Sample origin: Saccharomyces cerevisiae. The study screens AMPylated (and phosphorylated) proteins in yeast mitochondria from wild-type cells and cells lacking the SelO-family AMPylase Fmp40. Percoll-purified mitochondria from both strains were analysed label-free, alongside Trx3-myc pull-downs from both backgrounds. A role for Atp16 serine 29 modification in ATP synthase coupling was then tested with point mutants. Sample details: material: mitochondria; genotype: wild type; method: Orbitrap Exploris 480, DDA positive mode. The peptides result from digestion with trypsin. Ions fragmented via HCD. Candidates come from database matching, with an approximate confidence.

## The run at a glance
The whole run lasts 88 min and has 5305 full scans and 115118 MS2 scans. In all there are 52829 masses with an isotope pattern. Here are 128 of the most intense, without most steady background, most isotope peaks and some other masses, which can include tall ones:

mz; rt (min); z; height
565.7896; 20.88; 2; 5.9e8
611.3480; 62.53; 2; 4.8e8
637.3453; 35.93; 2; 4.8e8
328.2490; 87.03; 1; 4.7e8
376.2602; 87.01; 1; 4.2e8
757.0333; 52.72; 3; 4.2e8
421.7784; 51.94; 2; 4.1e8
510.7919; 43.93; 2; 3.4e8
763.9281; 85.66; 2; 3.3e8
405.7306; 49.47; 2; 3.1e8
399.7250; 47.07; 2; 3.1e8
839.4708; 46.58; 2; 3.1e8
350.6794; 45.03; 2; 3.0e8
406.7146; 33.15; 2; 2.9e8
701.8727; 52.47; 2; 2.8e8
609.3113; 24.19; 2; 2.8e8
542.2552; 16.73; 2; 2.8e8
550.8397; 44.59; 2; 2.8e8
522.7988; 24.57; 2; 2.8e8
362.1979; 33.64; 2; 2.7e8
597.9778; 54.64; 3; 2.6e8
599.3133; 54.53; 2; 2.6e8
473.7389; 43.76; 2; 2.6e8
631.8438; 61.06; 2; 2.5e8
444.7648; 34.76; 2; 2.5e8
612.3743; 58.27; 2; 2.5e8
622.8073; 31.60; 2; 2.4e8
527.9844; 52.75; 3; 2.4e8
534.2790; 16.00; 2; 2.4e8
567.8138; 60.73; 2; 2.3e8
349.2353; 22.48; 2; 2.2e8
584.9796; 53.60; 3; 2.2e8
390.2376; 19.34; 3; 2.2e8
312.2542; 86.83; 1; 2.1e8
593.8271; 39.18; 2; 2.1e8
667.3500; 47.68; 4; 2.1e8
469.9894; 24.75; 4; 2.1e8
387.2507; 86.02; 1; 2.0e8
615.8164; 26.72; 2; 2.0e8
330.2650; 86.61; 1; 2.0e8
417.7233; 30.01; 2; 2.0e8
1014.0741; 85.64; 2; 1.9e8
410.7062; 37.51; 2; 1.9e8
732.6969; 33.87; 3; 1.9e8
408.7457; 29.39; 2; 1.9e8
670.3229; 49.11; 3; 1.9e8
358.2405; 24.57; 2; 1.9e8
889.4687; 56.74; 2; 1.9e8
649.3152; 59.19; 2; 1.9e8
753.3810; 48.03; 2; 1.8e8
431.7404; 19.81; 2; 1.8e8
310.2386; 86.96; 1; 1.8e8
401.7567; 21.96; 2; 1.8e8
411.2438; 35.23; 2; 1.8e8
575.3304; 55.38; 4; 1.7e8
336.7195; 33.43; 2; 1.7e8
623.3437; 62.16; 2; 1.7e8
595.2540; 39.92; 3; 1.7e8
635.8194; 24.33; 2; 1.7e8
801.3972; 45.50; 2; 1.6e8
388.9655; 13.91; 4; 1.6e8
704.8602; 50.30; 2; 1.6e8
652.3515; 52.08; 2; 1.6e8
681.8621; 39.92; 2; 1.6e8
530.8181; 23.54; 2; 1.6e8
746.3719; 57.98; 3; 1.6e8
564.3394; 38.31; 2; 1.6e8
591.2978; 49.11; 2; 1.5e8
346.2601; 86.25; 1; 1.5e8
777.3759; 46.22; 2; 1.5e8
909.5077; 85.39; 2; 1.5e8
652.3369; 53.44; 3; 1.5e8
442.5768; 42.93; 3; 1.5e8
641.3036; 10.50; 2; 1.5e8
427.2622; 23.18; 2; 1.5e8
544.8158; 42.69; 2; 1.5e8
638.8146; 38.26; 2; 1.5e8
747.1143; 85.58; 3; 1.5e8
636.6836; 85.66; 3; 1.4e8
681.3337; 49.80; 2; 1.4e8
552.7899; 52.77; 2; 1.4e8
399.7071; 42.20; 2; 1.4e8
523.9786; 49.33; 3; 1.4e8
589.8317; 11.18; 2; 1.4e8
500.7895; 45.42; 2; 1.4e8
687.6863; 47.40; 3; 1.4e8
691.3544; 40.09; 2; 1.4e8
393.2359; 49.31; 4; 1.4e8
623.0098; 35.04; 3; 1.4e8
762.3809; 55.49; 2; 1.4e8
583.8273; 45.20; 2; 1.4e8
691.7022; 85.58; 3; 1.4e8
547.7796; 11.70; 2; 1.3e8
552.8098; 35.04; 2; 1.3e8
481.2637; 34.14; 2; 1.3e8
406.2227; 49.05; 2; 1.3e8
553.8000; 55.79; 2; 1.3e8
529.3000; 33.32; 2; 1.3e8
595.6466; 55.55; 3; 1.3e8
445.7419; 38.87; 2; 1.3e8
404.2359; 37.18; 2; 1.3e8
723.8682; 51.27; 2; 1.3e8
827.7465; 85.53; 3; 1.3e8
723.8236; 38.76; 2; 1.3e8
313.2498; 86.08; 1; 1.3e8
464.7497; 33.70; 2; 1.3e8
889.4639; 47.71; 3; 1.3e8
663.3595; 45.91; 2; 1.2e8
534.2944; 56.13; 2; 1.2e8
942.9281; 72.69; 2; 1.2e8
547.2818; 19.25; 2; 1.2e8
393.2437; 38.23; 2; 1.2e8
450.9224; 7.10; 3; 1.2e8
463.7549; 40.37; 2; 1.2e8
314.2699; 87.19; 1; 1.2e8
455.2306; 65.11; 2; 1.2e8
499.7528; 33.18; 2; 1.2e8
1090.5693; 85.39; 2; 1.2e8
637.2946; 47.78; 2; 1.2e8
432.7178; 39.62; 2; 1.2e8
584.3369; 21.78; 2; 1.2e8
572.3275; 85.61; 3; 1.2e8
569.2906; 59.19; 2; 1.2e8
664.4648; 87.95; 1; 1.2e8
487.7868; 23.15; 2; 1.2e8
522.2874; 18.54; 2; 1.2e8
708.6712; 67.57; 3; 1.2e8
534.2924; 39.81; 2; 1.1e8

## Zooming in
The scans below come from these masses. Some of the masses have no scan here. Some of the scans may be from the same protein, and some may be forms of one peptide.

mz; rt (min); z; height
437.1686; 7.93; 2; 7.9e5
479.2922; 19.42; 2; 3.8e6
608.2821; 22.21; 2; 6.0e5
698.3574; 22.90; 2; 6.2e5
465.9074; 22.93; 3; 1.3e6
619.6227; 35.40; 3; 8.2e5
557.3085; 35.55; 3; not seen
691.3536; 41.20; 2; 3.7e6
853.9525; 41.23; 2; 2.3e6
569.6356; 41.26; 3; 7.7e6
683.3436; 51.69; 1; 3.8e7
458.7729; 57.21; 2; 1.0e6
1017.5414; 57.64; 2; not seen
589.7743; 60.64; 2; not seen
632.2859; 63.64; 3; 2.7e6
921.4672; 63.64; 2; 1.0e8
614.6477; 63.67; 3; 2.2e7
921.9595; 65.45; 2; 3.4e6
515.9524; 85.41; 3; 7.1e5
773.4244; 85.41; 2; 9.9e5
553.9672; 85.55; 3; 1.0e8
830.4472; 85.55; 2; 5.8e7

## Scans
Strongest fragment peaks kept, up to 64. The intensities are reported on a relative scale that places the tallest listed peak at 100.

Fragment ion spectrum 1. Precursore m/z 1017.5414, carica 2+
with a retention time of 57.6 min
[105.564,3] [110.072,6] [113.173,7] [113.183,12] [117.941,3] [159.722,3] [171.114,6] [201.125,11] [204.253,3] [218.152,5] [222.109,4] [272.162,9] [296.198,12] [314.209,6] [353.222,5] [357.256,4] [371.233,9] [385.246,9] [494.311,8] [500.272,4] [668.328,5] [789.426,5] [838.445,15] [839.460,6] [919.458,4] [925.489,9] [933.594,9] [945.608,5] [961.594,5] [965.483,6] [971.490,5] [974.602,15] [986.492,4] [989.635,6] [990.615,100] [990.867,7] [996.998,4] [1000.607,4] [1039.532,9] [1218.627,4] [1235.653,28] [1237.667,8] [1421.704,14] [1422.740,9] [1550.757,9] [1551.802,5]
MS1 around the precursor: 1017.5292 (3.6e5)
Best match: ISLAVEGEPVNSPNYFVAK (90%)
Source protein: Cytochrome b-c1 complex subunit 1, mitochondrial (COR1, P07256)
Matched peaks:
m/z 218.15: y2
m/z 838.45: y7
m/z 925.49: y8
m/z 1039.53: y9
m/z 1235.65: y11
m/z 1421.70: y13
m/z 1550.76: y14
m/z 201.13: b2
m/z 314.21: b3
m/z 385.25: b4
m/z 1218.63: y11-NH3
m/z 296.20: b3-H2O
m/z 272.16: int SLA
m/z 371.23: int SLAV

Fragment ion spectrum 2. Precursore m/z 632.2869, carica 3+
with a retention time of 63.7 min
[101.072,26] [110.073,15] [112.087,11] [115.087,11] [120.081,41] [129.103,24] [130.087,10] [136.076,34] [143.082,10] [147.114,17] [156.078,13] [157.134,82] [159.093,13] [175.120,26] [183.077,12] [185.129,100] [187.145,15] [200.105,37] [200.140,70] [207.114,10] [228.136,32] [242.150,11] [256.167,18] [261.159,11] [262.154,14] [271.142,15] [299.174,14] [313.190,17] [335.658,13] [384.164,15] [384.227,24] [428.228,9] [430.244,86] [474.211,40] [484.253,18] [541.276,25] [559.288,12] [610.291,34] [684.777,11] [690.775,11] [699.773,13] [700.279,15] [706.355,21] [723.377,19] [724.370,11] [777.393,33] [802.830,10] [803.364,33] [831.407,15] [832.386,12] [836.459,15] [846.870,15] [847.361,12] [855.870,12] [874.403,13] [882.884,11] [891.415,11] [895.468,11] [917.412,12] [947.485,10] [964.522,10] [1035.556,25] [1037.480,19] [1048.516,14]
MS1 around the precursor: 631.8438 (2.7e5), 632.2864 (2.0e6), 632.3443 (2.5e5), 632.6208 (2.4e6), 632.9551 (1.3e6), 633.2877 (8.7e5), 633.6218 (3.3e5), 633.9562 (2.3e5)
Best match: no reliable match

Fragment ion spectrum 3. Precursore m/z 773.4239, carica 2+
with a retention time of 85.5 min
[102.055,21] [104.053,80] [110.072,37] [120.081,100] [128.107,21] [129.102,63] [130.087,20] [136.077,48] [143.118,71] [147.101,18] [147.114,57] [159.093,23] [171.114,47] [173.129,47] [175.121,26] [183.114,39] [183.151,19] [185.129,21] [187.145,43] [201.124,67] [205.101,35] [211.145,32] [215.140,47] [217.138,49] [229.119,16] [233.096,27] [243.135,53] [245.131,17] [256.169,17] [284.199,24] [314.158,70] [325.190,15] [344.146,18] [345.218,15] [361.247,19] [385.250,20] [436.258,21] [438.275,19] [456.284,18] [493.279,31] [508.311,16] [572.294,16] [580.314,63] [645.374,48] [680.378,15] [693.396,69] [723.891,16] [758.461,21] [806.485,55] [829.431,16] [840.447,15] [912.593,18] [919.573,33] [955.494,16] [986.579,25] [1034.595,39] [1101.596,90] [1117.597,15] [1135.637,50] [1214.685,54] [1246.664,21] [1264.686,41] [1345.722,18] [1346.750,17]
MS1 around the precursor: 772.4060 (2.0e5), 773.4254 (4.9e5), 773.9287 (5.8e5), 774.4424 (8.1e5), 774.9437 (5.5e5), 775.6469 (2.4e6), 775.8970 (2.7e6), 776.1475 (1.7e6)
Best match: VTMIDDLIHFTLK (99%)
Source protein: Cytochrome b-c1 complex subunit 1, mitochondrial (COR1, P07256)
Matched peaks:
m/z 147.11: y1
m/z 361.25: y3
m/z 508.31: y4
m/z 645.37: y5
m/z 758.46: y6
m/z 986.58: y8
m/z 1101.60: y9
m/z 1214.69: y10
m/z 1345.72: y11
m/z 723.89: y12²⁺
m/z 201.12: b2
m/z 129.10: y1-H2O
m/z 130.09: y1-NH3
m/z 183.11: b2-H2O
m/z 314.16: b3-H2O
m/z 173.13: a2
m/z 344.15: int IDD
m/z 104.05: immonium M
m/z 110.07: immonium H
m/z 120.08: immonium F

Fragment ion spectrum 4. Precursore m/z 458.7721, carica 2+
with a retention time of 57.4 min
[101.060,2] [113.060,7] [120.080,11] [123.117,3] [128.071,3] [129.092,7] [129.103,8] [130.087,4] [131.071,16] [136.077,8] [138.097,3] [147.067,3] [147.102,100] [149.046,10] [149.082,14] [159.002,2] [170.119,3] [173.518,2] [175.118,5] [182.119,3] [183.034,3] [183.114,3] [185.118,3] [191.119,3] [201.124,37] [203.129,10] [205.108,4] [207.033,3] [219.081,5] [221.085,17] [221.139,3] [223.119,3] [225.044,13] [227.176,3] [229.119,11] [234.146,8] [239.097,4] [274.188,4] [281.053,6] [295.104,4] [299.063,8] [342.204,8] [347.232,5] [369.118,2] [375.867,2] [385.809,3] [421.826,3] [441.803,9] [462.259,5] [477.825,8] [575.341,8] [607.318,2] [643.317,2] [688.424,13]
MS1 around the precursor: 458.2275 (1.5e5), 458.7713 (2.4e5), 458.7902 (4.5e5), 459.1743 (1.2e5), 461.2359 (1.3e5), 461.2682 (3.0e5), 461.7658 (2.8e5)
Best match: DLLLDISK (99%)
Source protein: Mitochondrial Rho GTPase 1 (GEM1, P39722)
Matched peaks:
m/z 234.15: y2
m/z 347.23: y3
m/z 462.26: y4
m/z 575.34: y5
m/z 688.42: y6
m/z 229.12: b2
m/z 342.20: b3
m/z 129.10: y1-H2O
m/z 130.09: y1-NH3
m/z 223.12: y4-NH3²⁺
m/z 201.12: a2

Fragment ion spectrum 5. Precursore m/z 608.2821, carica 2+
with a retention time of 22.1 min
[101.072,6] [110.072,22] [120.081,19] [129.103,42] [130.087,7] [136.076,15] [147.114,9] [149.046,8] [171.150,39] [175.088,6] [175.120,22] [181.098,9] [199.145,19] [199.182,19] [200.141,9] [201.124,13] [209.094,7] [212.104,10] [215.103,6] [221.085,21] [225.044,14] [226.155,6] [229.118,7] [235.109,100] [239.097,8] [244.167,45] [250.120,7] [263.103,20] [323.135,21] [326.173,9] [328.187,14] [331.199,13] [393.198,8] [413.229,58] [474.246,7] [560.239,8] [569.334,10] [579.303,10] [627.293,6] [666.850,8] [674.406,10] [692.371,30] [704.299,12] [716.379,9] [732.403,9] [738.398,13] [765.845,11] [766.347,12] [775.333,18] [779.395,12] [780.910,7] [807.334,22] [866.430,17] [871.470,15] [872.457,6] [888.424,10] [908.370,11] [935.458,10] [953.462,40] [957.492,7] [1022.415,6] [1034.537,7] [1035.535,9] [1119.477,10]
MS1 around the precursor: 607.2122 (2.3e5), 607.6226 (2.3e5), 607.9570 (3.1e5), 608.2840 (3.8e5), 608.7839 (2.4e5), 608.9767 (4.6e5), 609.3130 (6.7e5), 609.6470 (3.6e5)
Best match: DFSSSPTYSPK (99%)
Source protein: Mitochondrial Rho GTPase 1 (GEM1, P39722)
Matched peaks:
m/z 147.11: y1
m/z 244.17: y2
m/z 331.20: y3
m/z 692.37: y6
m/z 779.40: y7
m/z 866.43: y8
m/z 953.46: y9
m/z 263.10: b2
m/z 129.10: y1-H2O
m/z 130.09: y1-NH3
m/z 226.16: y2-H2O
m/z 935.46: y9-H2O
m/z 704.30: b7-H2O
m/z 235.11: a2
m/z 120.08: immonium F
m/z 136.08: immonium Y

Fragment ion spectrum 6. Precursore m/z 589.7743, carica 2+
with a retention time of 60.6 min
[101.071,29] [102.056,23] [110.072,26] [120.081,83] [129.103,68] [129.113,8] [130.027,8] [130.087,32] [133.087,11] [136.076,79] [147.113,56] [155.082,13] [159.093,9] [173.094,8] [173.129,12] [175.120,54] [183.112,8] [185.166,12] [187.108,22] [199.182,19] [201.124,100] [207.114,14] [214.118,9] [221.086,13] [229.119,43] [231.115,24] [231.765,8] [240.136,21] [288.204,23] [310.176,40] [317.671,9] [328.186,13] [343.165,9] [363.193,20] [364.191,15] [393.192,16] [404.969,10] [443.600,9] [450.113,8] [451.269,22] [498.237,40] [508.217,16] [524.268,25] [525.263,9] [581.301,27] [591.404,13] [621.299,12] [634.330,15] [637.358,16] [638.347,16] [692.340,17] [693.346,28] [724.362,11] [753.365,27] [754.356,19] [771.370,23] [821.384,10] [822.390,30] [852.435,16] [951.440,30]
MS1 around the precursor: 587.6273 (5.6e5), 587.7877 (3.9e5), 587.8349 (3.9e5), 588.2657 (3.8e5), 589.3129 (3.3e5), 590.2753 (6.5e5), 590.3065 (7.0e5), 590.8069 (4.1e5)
Best match: DLEEALDSMR (99%)
Source protein: Catabolic L-serine/threonine dehydratase (CHA1, P25379)
Matched peaks:
m/z 175.12: y1
m/z 393.19: y3
m/z 508.22: y4
m/z 621.30: y5
m/z 692.34: y6
m/z 821.38: y7
m/z 229.12: b2
m/z 201.12: a2
m/z 102.06: immonium E
m/z 129.11: immonium R

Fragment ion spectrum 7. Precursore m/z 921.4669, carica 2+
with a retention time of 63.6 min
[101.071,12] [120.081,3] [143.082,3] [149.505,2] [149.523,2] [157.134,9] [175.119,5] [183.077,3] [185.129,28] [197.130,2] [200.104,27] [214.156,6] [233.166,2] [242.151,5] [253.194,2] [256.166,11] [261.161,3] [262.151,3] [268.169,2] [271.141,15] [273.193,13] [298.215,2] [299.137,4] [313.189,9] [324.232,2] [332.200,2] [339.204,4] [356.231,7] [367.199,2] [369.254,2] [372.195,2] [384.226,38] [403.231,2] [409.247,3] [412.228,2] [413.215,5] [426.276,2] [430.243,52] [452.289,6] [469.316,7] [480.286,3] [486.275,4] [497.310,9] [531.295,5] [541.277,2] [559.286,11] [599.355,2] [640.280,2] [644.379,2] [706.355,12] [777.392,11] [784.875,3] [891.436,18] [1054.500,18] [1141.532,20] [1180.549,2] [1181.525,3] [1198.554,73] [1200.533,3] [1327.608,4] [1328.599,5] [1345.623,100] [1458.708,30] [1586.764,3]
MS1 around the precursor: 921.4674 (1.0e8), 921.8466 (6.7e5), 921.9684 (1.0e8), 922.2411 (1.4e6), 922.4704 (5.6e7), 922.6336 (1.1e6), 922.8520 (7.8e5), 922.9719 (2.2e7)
Best match: LAAQIFGSYNAFEPASR (99%)
Source protein: Cytochrome b-c1 complex subunit 1, mitochondrial (COR1, P07256)
Matched peaks:
m/z 175.12: y1
m/z 262.15: y2
m/z 430.24: y4
m/z 559.29: y5
m/z 706.36: y6
m/z 777.39: y7
m/z 891.44: y8
m/z 1054.50: y9
m/z 1141.53: y10
m/z 1198.55: y11
m/z 1345.62: y12
m/z 1458.71: y13
m/z 1586.76: y14
m/z 185.13: b2
m/z 256.17: b3
m/z 384.23: b4
m/z 497.31: b5
m/z 644.38: b6
m/z 412.23: y4-H2O
m/z 413.22: y4-NH3
m/z 541.28: y5-H2O
m/z 1180.55: y11-H2O
m/z 1181.53: y11-NH3
m/z 1327.61: y12-H2O
m/z 1328.60: y12-NH3
m/z 784.88: y14-H2O²⁺
m/z 367.20: b4-NH3
m/z 480.29: b5-NH3
m/z 157.13: a2
m/z 356.23: a4
m/z 469.32: a5
m/z 143.08: int AA
m/z 200.10: int AQ
m/z 214.16: int QI-CO
m/z 233.17: int IF-CO
m/z 242.15: int QI
m/z 261.16: int IF
m/z 271.14: int AAQ
m/z 313.19: int AQI
m/z 101.07: immonium Q
m/z 120.08: immonium F

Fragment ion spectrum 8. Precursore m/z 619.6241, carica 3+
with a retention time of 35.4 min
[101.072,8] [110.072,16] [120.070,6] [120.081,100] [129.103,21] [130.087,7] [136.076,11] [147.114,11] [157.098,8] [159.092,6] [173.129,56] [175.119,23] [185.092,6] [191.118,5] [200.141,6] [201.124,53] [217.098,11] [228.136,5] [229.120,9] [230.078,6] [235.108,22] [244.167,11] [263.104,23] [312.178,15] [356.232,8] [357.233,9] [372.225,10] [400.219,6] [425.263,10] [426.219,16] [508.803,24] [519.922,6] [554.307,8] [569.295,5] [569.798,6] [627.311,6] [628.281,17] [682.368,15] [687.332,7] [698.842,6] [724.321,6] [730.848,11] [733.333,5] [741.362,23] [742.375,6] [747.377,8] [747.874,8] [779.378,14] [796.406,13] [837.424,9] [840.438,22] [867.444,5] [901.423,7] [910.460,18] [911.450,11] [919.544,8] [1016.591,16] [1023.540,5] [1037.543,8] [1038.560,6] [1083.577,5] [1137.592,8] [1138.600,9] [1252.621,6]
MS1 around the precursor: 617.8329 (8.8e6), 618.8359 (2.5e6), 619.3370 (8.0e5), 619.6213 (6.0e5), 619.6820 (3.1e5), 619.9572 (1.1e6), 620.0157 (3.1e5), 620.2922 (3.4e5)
Best match: FDIDNDGGLNNQELHR (99%)
Source protein: Mitochondrial Rho GTPase 1 (GEM1, P39722)
Matched peaks:
m/z 175.12: y1
m/z 312.18: y2
m/z 425.26: y3
m/z 554.31: y4
m/z 682.37: y5
m/z 796.41: y6
m/z 910.46: y7
m/z 1023.54: y8
m/z 1137.59: y10
m/z 569.30: y10²⁺
m/z 1252.62: y11
m/z 263.10: b2
m/z 779.38: y6-NH3
m/z 235.11: a2
m/z 228.14: int GGL
m/z 230.08: int DGG
m/z 101.07: immonium Q
m/z 110.07: immonium H
m/z 120.08: immonium F
m/z 569.80: y10²⁺ M+1
m/z 1138.60: y10 M+1

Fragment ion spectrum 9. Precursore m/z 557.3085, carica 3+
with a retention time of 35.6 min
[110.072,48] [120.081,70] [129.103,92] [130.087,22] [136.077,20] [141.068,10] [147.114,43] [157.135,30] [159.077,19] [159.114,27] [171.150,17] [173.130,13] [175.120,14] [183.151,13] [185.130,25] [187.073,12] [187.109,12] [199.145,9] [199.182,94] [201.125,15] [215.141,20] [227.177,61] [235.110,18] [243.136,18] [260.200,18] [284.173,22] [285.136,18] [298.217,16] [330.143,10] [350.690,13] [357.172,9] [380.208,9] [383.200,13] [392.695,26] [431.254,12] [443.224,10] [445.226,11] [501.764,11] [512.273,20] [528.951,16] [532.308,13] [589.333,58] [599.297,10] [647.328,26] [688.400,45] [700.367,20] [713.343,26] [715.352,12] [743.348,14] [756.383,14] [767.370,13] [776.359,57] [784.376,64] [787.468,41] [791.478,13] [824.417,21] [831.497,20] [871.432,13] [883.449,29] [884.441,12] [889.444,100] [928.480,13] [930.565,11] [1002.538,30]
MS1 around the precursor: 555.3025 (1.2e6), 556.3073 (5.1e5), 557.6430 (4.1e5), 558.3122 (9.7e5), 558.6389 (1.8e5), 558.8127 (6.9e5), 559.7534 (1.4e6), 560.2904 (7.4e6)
Best match: HFLNSNAVVVGTGNIK (99%)
Source protein: Cytochrome b-c1 complex subunit 1, mitochondrial (COR1, P07256)
Matched peaks:
m/z 147.11: y1
m/z 260.20: y2
m/z 431.25: y4
m/z 532.31: y5
m/z 589.33: y6
m/z 688.40: y7
m/z 787.47: y8
m/z 285.14: b2
m/z 599.30: b5
m/z 713.34: b6
m/z 357.17: b6²⁺
m/z 784.38: b7
m/z 392.70: b7²⁺
m/z 883.45: b8
m/z 129.10: y1-H2O
m/z 130.09: y1-NH3
m/z 380.21: b3-H2O
m/z 756.38: a7
m/z 298.22: int VVV
m/z 330.14: int GTGN
m/z 110.07: immonium H
m/z 120.08: immonium F

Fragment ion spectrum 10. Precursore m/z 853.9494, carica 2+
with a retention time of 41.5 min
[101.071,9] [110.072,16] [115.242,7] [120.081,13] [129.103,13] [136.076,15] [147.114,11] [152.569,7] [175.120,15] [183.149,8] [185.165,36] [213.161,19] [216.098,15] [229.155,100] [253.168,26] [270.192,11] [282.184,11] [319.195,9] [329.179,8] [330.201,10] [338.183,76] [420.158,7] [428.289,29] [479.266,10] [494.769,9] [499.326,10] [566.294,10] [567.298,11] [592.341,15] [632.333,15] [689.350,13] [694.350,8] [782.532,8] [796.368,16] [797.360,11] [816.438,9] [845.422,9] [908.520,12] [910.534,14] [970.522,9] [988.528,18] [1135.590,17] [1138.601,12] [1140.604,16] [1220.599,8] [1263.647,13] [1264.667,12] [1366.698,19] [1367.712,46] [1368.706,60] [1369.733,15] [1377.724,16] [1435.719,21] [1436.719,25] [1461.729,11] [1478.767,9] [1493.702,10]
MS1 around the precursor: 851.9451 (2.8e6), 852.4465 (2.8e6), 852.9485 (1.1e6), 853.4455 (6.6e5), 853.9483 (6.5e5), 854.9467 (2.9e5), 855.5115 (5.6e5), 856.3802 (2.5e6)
Best match: VLEHLHSTAFQNTPL (99%)
Source protein: Cytochrome b-c1 complex subunit 1, mitochondrial (COR1, P07256)
Matched peaks:
m/z 229.16: y2
m/z 330.20: y3
m/z 213.16: b2
m/z 479.27: b4
m/z 592.34: b5
m/z 816.44: b7
m/z 988.53: b9
m/z 494.77: b9²⁺
m/z 1135.59: b10
m/z 1263.65: b11
m/z 632.33: b11²⁺
m/z 689.35: b12²⁺
m/z 1478.77: b13
m/z 970.52: b9-H2O
m/z 1461.73: b13-NH3
m/z 185.17: a2
m/z 845.42: p-NH3²⁺
m/z 338.18: int LHS
m/z 101.07: immonium Q
m/z 110.07: immonium H
m/z 120.08: immonium F

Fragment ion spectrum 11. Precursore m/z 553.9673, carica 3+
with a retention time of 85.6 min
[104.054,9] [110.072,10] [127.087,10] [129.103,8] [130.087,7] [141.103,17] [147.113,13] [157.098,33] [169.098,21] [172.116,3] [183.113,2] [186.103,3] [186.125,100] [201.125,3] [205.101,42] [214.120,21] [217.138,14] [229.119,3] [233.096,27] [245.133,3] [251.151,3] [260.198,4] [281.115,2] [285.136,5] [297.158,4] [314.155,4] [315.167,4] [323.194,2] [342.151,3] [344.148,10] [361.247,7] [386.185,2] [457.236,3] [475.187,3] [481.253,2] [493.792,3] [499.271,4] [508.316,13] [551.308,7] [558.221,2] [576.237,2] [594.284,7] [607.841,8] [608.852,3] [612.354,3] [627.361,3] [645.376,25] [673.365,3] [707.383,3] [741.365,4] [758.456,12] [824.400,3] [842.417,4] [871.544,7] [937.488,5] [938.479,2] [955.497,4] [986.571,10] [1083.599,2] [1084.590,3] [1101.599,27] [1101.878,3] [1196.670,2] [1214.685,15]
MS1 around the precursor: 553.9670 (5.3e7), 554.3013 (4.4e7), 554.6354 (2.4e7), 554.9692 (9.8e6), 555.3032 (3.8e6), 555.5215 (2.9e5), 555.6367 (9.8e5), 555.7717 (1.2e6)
Relative to scan 3, the neutral mass is about 114.05 Da heavier. Recurring here: scan 3's y1, y3, y4, y5, y6, y8, y9 and y10. Moved by the same mass: scan 3's b2 to 315.17 (b3 here).
Best match: NVTMIDDLIHFTLK (99%)
Source protein: Cytochrome b-c1 complex subunit 1, mitochondrial (COR1, P07256)
Matched peaks:
m/z 147.11: y1
m/z 260.20: y2
m/z 361.25: y3
m/z 508.32: y4
m/z 645.38: y5
m/z 323.19: y5²⁺
m/z 758.46: y6
m/z 871.54: y7
m/z 986.57: y8
m/z 493.79: y8²⁺
m/z 1101.60: y9
m/z 551.31: y9²⁺
m/z 1214.69: y10
m/z 607.84: y10²⁺
m/z 673.37: y11²⁺
m/z 214.12: b2
m/z 315.17: b3
m/z 129.10: y1-H2O
m/z 130.09: y1-NH3
m/z 627.36: y5-H2O
m/z 1083.60: y9-H2O
m/z 1196.67: y10-H2O
m/z 297.16: b3-H2O
m/z 186.13: a2
m/z 183.11: int VT-H2O
m/z 201.13: int VT
m/z 205.10: int TM-CO
m/z 217.14: int MI-CO
m/z 229.12: int ID
m/z 233.10: int TM
m/z 245.13: int MI
m/z 251.15: int IH
m/z 285.14: int HF
m/z 344.15: int IDD
m/z 386.19: int HFT
m/z 457.24: int IDDL
m/z 475.19: int MIDD
m/z 499.27: int IHFT
m/z 104.05: immonium M
m/z 110.07: immonium H

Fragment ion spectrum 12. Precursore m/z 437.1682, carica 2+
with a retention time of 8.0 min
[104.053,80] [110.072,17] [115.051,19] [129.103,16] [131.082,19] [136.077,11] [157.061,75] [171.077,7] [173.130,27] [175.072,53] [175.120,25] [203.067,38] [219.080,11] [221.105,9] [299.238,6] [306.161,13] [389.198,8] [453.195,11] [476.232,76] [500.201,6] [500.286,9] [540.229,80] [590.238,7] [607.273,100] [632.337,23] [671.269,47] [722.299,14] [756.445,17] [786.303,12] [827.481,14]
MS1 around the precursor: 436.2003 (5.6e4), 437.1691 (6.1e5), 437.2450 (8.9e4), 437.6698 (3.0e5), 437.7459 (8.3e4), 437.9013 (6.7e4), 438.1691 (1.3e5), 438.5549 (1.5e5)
Best match: SDMSM[Oxidation]MR (90%) / SDMSMM[Oxidation]R (10%)
These differ only in where the modification sits.
Source protein: Cytochrome b-c1 complex subunit 1, mitochondrial (COR1, P07256)
Matched peaks for the leading candidate:
m/z 175.12: y1
m/z 306.16: y2
m/z 453.20: y3
m/z 540.23: y4
m/z 671.27: y5
m/z 786.30: y6
m/z 203.07: b2
m/z 389.20: y3-CH4SO
m/z 476.23: y4-CH4SO
m/z 607.27: y5-CH4SO
m/z 722.30: y6-CH4SO
m/z 175.07: a2
m/z 219.08: int MS
m/z 104.05: immonium M

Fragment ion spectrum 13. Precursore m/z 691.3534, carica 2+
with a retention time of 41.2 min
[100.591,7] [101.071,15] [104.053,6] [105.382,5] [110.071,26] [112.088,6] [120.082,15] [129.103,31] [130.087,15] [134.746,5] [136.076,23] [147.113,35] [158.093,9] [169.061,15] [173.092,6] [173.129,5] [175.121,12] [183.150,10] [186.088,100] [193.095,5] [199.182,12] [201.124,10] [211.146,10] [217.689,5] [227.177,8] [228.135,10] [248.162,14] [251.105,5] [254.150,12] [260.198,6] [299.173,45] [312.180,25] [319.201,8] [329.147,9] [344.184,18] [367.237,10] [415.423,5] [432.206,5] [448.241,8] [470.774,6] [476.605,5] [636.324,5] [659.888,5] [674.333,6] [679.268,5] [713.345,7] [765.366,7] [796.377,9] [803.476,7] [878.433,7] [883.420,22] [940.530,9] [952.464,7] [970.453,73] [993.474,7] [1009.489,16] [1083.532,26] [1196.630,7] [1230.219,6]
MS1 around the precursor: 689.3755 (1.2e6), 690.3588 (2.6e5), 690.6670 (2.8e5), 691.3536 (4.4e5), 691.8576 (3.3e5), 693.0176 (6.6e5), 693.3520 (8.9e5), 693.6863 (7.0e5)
Best match: ANLLSSSNFEATK (99%)
Source protein: Cytochrome b-c1 complex subunit 1, mitochondrial (COR1, P07256)
Matched peaks:
m/z 147.11: y1
m/z 248.16: y2
m/z 319.20: y3
m/z 448.24: y4
m/z 883.42: y8
m/z 970.45: y9
m/z 1083.53: y10
m/z 1196.63: y11
m/z 186.09: b2
m/z 299.17: b3
m/z 129.10: y1-H2O
m/z 130.09: y1-NH3
m/z 169.06: b2-NH3
m/z 158.09: a2
m/z 173.09: int AT
m/z 173.13: int LS-CO
m/z 199.18: int LL-CO
m/z 201.12: int LS
m/z 227.18: int LL
m/z 228.14: int NL
m/z 120.08: immonium F

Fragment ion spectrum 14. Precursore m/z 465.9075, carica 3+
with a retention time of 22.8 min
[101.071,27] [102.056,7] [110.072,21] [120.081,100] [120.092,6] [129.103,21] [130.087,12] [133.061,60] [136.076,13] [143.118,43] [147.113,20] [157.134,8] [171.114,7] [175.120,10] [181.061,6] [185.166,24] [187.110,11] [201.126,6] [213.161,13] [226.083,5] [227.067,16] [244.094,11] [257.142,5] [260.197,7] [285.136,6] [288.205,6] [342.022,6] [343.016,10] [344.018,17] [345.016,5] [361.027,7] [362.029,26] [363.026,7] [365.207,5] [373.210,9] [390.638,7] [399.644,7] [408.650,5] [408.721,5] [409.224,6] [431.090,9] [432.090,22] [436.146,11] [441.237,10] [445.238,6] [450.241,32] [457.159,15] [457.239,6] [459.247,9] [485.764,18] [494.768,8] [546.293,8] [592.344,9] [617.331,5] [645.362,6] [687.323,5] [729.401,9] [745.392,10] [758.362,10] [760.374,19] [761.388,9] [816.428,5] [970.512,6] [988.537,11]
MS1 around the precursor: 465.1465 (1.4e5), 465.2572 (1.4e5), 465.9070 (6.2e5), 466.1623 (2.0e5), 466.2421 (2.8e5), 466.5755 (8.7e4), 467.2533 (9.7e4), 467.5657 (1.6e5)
Relative to scan 10, the neutral mass is about 311.18 Da lighter. Recurring here: that scan's b2, b5, b7, b9 and b9²⁺.
Best match: VLEHLHSTAFQN (99%)
Source protein: Cytochrome b-c1 complex subunit 1, mitochondrial (COR1, P07256)
Matched peaks:
m/z 133.06: y1
m/z 213.16: b2
m/z 592.34: b5
m/z 729.40: b6
m/z 365.21: b6²⁺
m/z 816.43: b7
m/z 408.72: b7²⁺
m/z 459.25: b8²⁺
m/z 988.54: b9
m/z 494.77: b9²⁺
m/z 244.09: y2-NH3
m/z 450.24: b8-H2O²⁺
m/z 970.51: b9-H2O
m/z 485.76: b9-H2O²⁺
m/z 185.17: a2
m/z 101.07: immonium Q
m/z 102.06: immonium E
m/z 110.07: immonium H
m/z 120.08: immonium F

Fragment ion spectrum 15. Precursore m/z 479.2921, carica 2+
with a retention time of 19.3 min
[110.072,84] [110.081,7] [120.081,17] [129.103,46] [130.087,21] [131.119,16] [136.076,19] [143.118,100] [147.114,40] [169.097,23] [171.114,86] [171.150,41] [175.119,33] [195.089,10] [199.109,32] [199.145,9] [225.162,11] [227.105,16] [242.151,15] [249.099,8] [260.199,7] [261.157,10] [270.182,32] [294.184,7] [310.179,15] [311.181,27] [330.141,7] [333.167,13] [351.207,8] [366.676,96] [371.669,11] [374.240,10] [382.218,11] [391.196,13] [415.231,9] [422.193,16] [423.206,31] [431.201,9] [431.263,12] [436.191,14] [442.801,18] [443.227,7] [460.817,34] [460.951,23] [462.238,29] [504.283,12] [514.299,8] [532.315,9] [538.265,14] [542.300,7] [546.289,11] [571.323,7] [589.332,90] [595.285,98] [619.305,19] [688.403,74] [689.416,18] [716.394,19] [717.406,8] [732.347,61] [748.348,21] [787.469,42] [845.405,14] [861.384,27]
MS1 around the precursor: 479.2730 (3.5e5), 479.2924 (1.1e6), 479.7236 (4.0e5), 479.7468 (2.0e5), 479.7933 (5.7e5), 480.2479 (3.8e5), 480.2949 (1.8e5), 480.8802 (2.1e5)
Relative to scan 9, this peptide measures about 712.33 Da lighter. The peaks in common include that scan's y1, y2, y4, y5, y6, y7 and y8. Moved by the same mass: that scan's b8 to 171.11 (b2 here).
Best match: AVVVGTGNIK (99%)
Source protein: Cytochrome b-c1 complex subunit 1, mitochondrial (COR1, P07256)
Matched peaks:
m/z 147.11: y1
m/z 260.20: y2
m/z 374.24: y3
m/z 431.26: y4
m/z 532.32: y5
m/z 589.33: y6
m/z 688.40: y7
m/z 787.47: y8
m/z 171.11: b2
m/z 270.18: b3
m/z 129.10: y1-H2O
m/z 130.09: y1-NH3
m/z 514.30: y5-H2O
m/z 571.32: y6-H2O
m/z 143.12: a2
m/z 330.14: int GTGN

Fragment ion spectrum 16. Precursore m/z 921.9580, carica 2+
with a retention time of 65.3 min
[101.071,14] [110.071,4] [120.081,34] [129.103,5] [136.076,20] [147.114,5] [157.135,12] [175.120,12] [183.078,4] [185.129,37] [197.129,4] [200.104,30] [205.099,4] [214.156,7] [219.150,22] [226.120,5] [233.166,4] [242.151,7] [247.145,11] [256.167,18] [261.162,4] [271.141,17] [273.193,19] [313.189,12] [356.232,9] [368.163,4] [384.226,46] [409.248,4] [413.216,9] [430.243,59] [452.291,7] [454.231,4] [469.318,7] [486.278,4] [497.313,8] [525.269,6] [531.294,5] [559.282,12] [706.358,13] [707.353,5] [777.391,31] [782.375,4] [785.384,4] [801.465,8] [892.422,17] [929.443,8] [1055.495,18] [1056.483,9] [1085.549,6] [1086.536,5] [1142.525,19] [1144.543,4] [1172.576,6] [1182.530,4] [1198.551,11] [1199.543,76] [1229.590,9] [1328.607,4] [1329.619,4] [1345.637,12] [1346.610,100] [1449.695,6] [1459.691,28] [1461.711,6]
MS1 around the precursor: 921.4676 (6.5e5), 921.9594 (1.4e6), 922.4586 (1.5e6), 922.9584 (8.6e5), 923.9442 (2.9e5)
Compared with scan 7, this peptide measures about 0.98 Da heavier. The peaks in common include that scan's b3, b4, b5, y1, y4, y5, y6 and y7. Moved by the same mass: scan 7's y8 to 892.42, y9 to 1055.50, y10 to 1142.53, y11 to 1199.54, y12 to 1346.61.
Best match: LAAQIFGSYN[Deamidated]AFEPASR (99%)
Source protein: Cytochrome b-c1 complex subunit 1, mitochondrial (COR1, P07256)
Matched peaks:
m/z 175.12: y1
m/z 430.24: y4
m/z 559.28: y5
m/z 706.36: y6
m/z 777.39: y7
m/z 892.42: y8
m/z 1055.50: y9
m/z 1142.53: y10
m/z 1199.54: y11
m/z 1346.61: y12
m/z 1459.69: y13
m/z 185.13: b2
m/z 256.17: b3
m/z 384.23: b4
m/z 497.31: b5
m/z 413.22: y4-NH3
m/z 1328.61: y12-H2O
m/z 785.38: y14-H2O²⁺
m/z 157.14: a2
m/z 356.23: a4
m/z 469.32: a5
m/z 200.10: int AQ
m/z 205.10: int FG
m/z 214.16: int QI-CO
m/z 233.17: int IF-CO
m/z 242.15: int QI
m/z 261.16: int IF
m/z 271.14: int AAQ
m/z 313.19: int AQI
m/z 101.07: immonium Q
m/z 120.08: immonium F
m/z 136.08: immonium Y
m/z 1329.62: y12-H2O M+1

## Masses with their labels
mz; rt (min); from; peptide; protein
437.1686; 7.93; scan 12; SDMSM[Oxidation]MR (site uncertain); COR1
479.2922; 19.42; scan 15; AVVVGTGNIK; COR1
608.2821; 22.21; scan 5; DFSSSPTYSPK; GEM1
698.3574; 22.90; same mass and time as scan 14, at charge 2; VLEHLHSTAFQN; COR1
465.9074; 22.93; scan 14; VLEHLHSTAFQN; COR1
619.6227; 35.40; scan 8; FDIDNDGGLNNQELHR; GEM1
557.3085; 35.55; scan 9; HFLNSNAVVVGTGNIK; COR1
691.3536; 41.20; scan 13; ANLLSSSNFEATK; COR1
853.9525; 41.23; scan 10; VLEHLHSTAFQNTPL; COR1
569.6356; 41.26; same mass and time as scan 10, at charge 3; VLEHLHSTAFQNTPL; COR1
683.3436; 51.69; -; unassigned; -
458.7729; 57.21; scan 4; DLLLDISK; GEM1
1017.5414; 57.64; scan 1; ISLAVEGEPVNSPNYFVAK; COR1
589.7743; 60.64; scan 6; DLEEALDSMR; CHA1
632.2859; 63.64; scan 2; unassigned; -
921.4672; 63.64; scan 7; LAAQIFGSYNAFEPASR; COR1
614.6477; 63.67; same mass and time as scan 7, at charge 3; LAAQIFGSYNAFEPASR; COR1
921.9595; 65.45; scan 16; LAAQIFGSYN[Deamidated]AFEPASR; COR1
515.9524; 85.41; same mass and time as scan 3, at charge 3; VTMIDDLIHFTLK; COR1
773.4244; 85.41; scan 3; VTMIDDLIHFTLK; COR1
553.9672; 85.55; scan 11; NVTMIDDLIHFTLK; COR1
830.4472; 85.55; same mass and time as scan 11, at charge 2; NVTMIDDLIHFTLK; COR1

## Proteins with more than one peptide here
- Scans 1, 3, 7, 9, 10, 11, 12, 13, 14, 15 and 16: 10 peptides of Cytochrome b-c1 complex subunit 1, mitochondrial (COR1, P07256). These scans cover residues 129-141, 160-174, 200-215, 261-296, 336-349 and 450-456 of its 457 residues.
- Scans 4, 5 and 8: 3 peptides of Mitochondrial Rho GTPase 1 (GEM1, P39722). These scans cover residues 46-56, 248-255 and 342-357 of its 662 residues.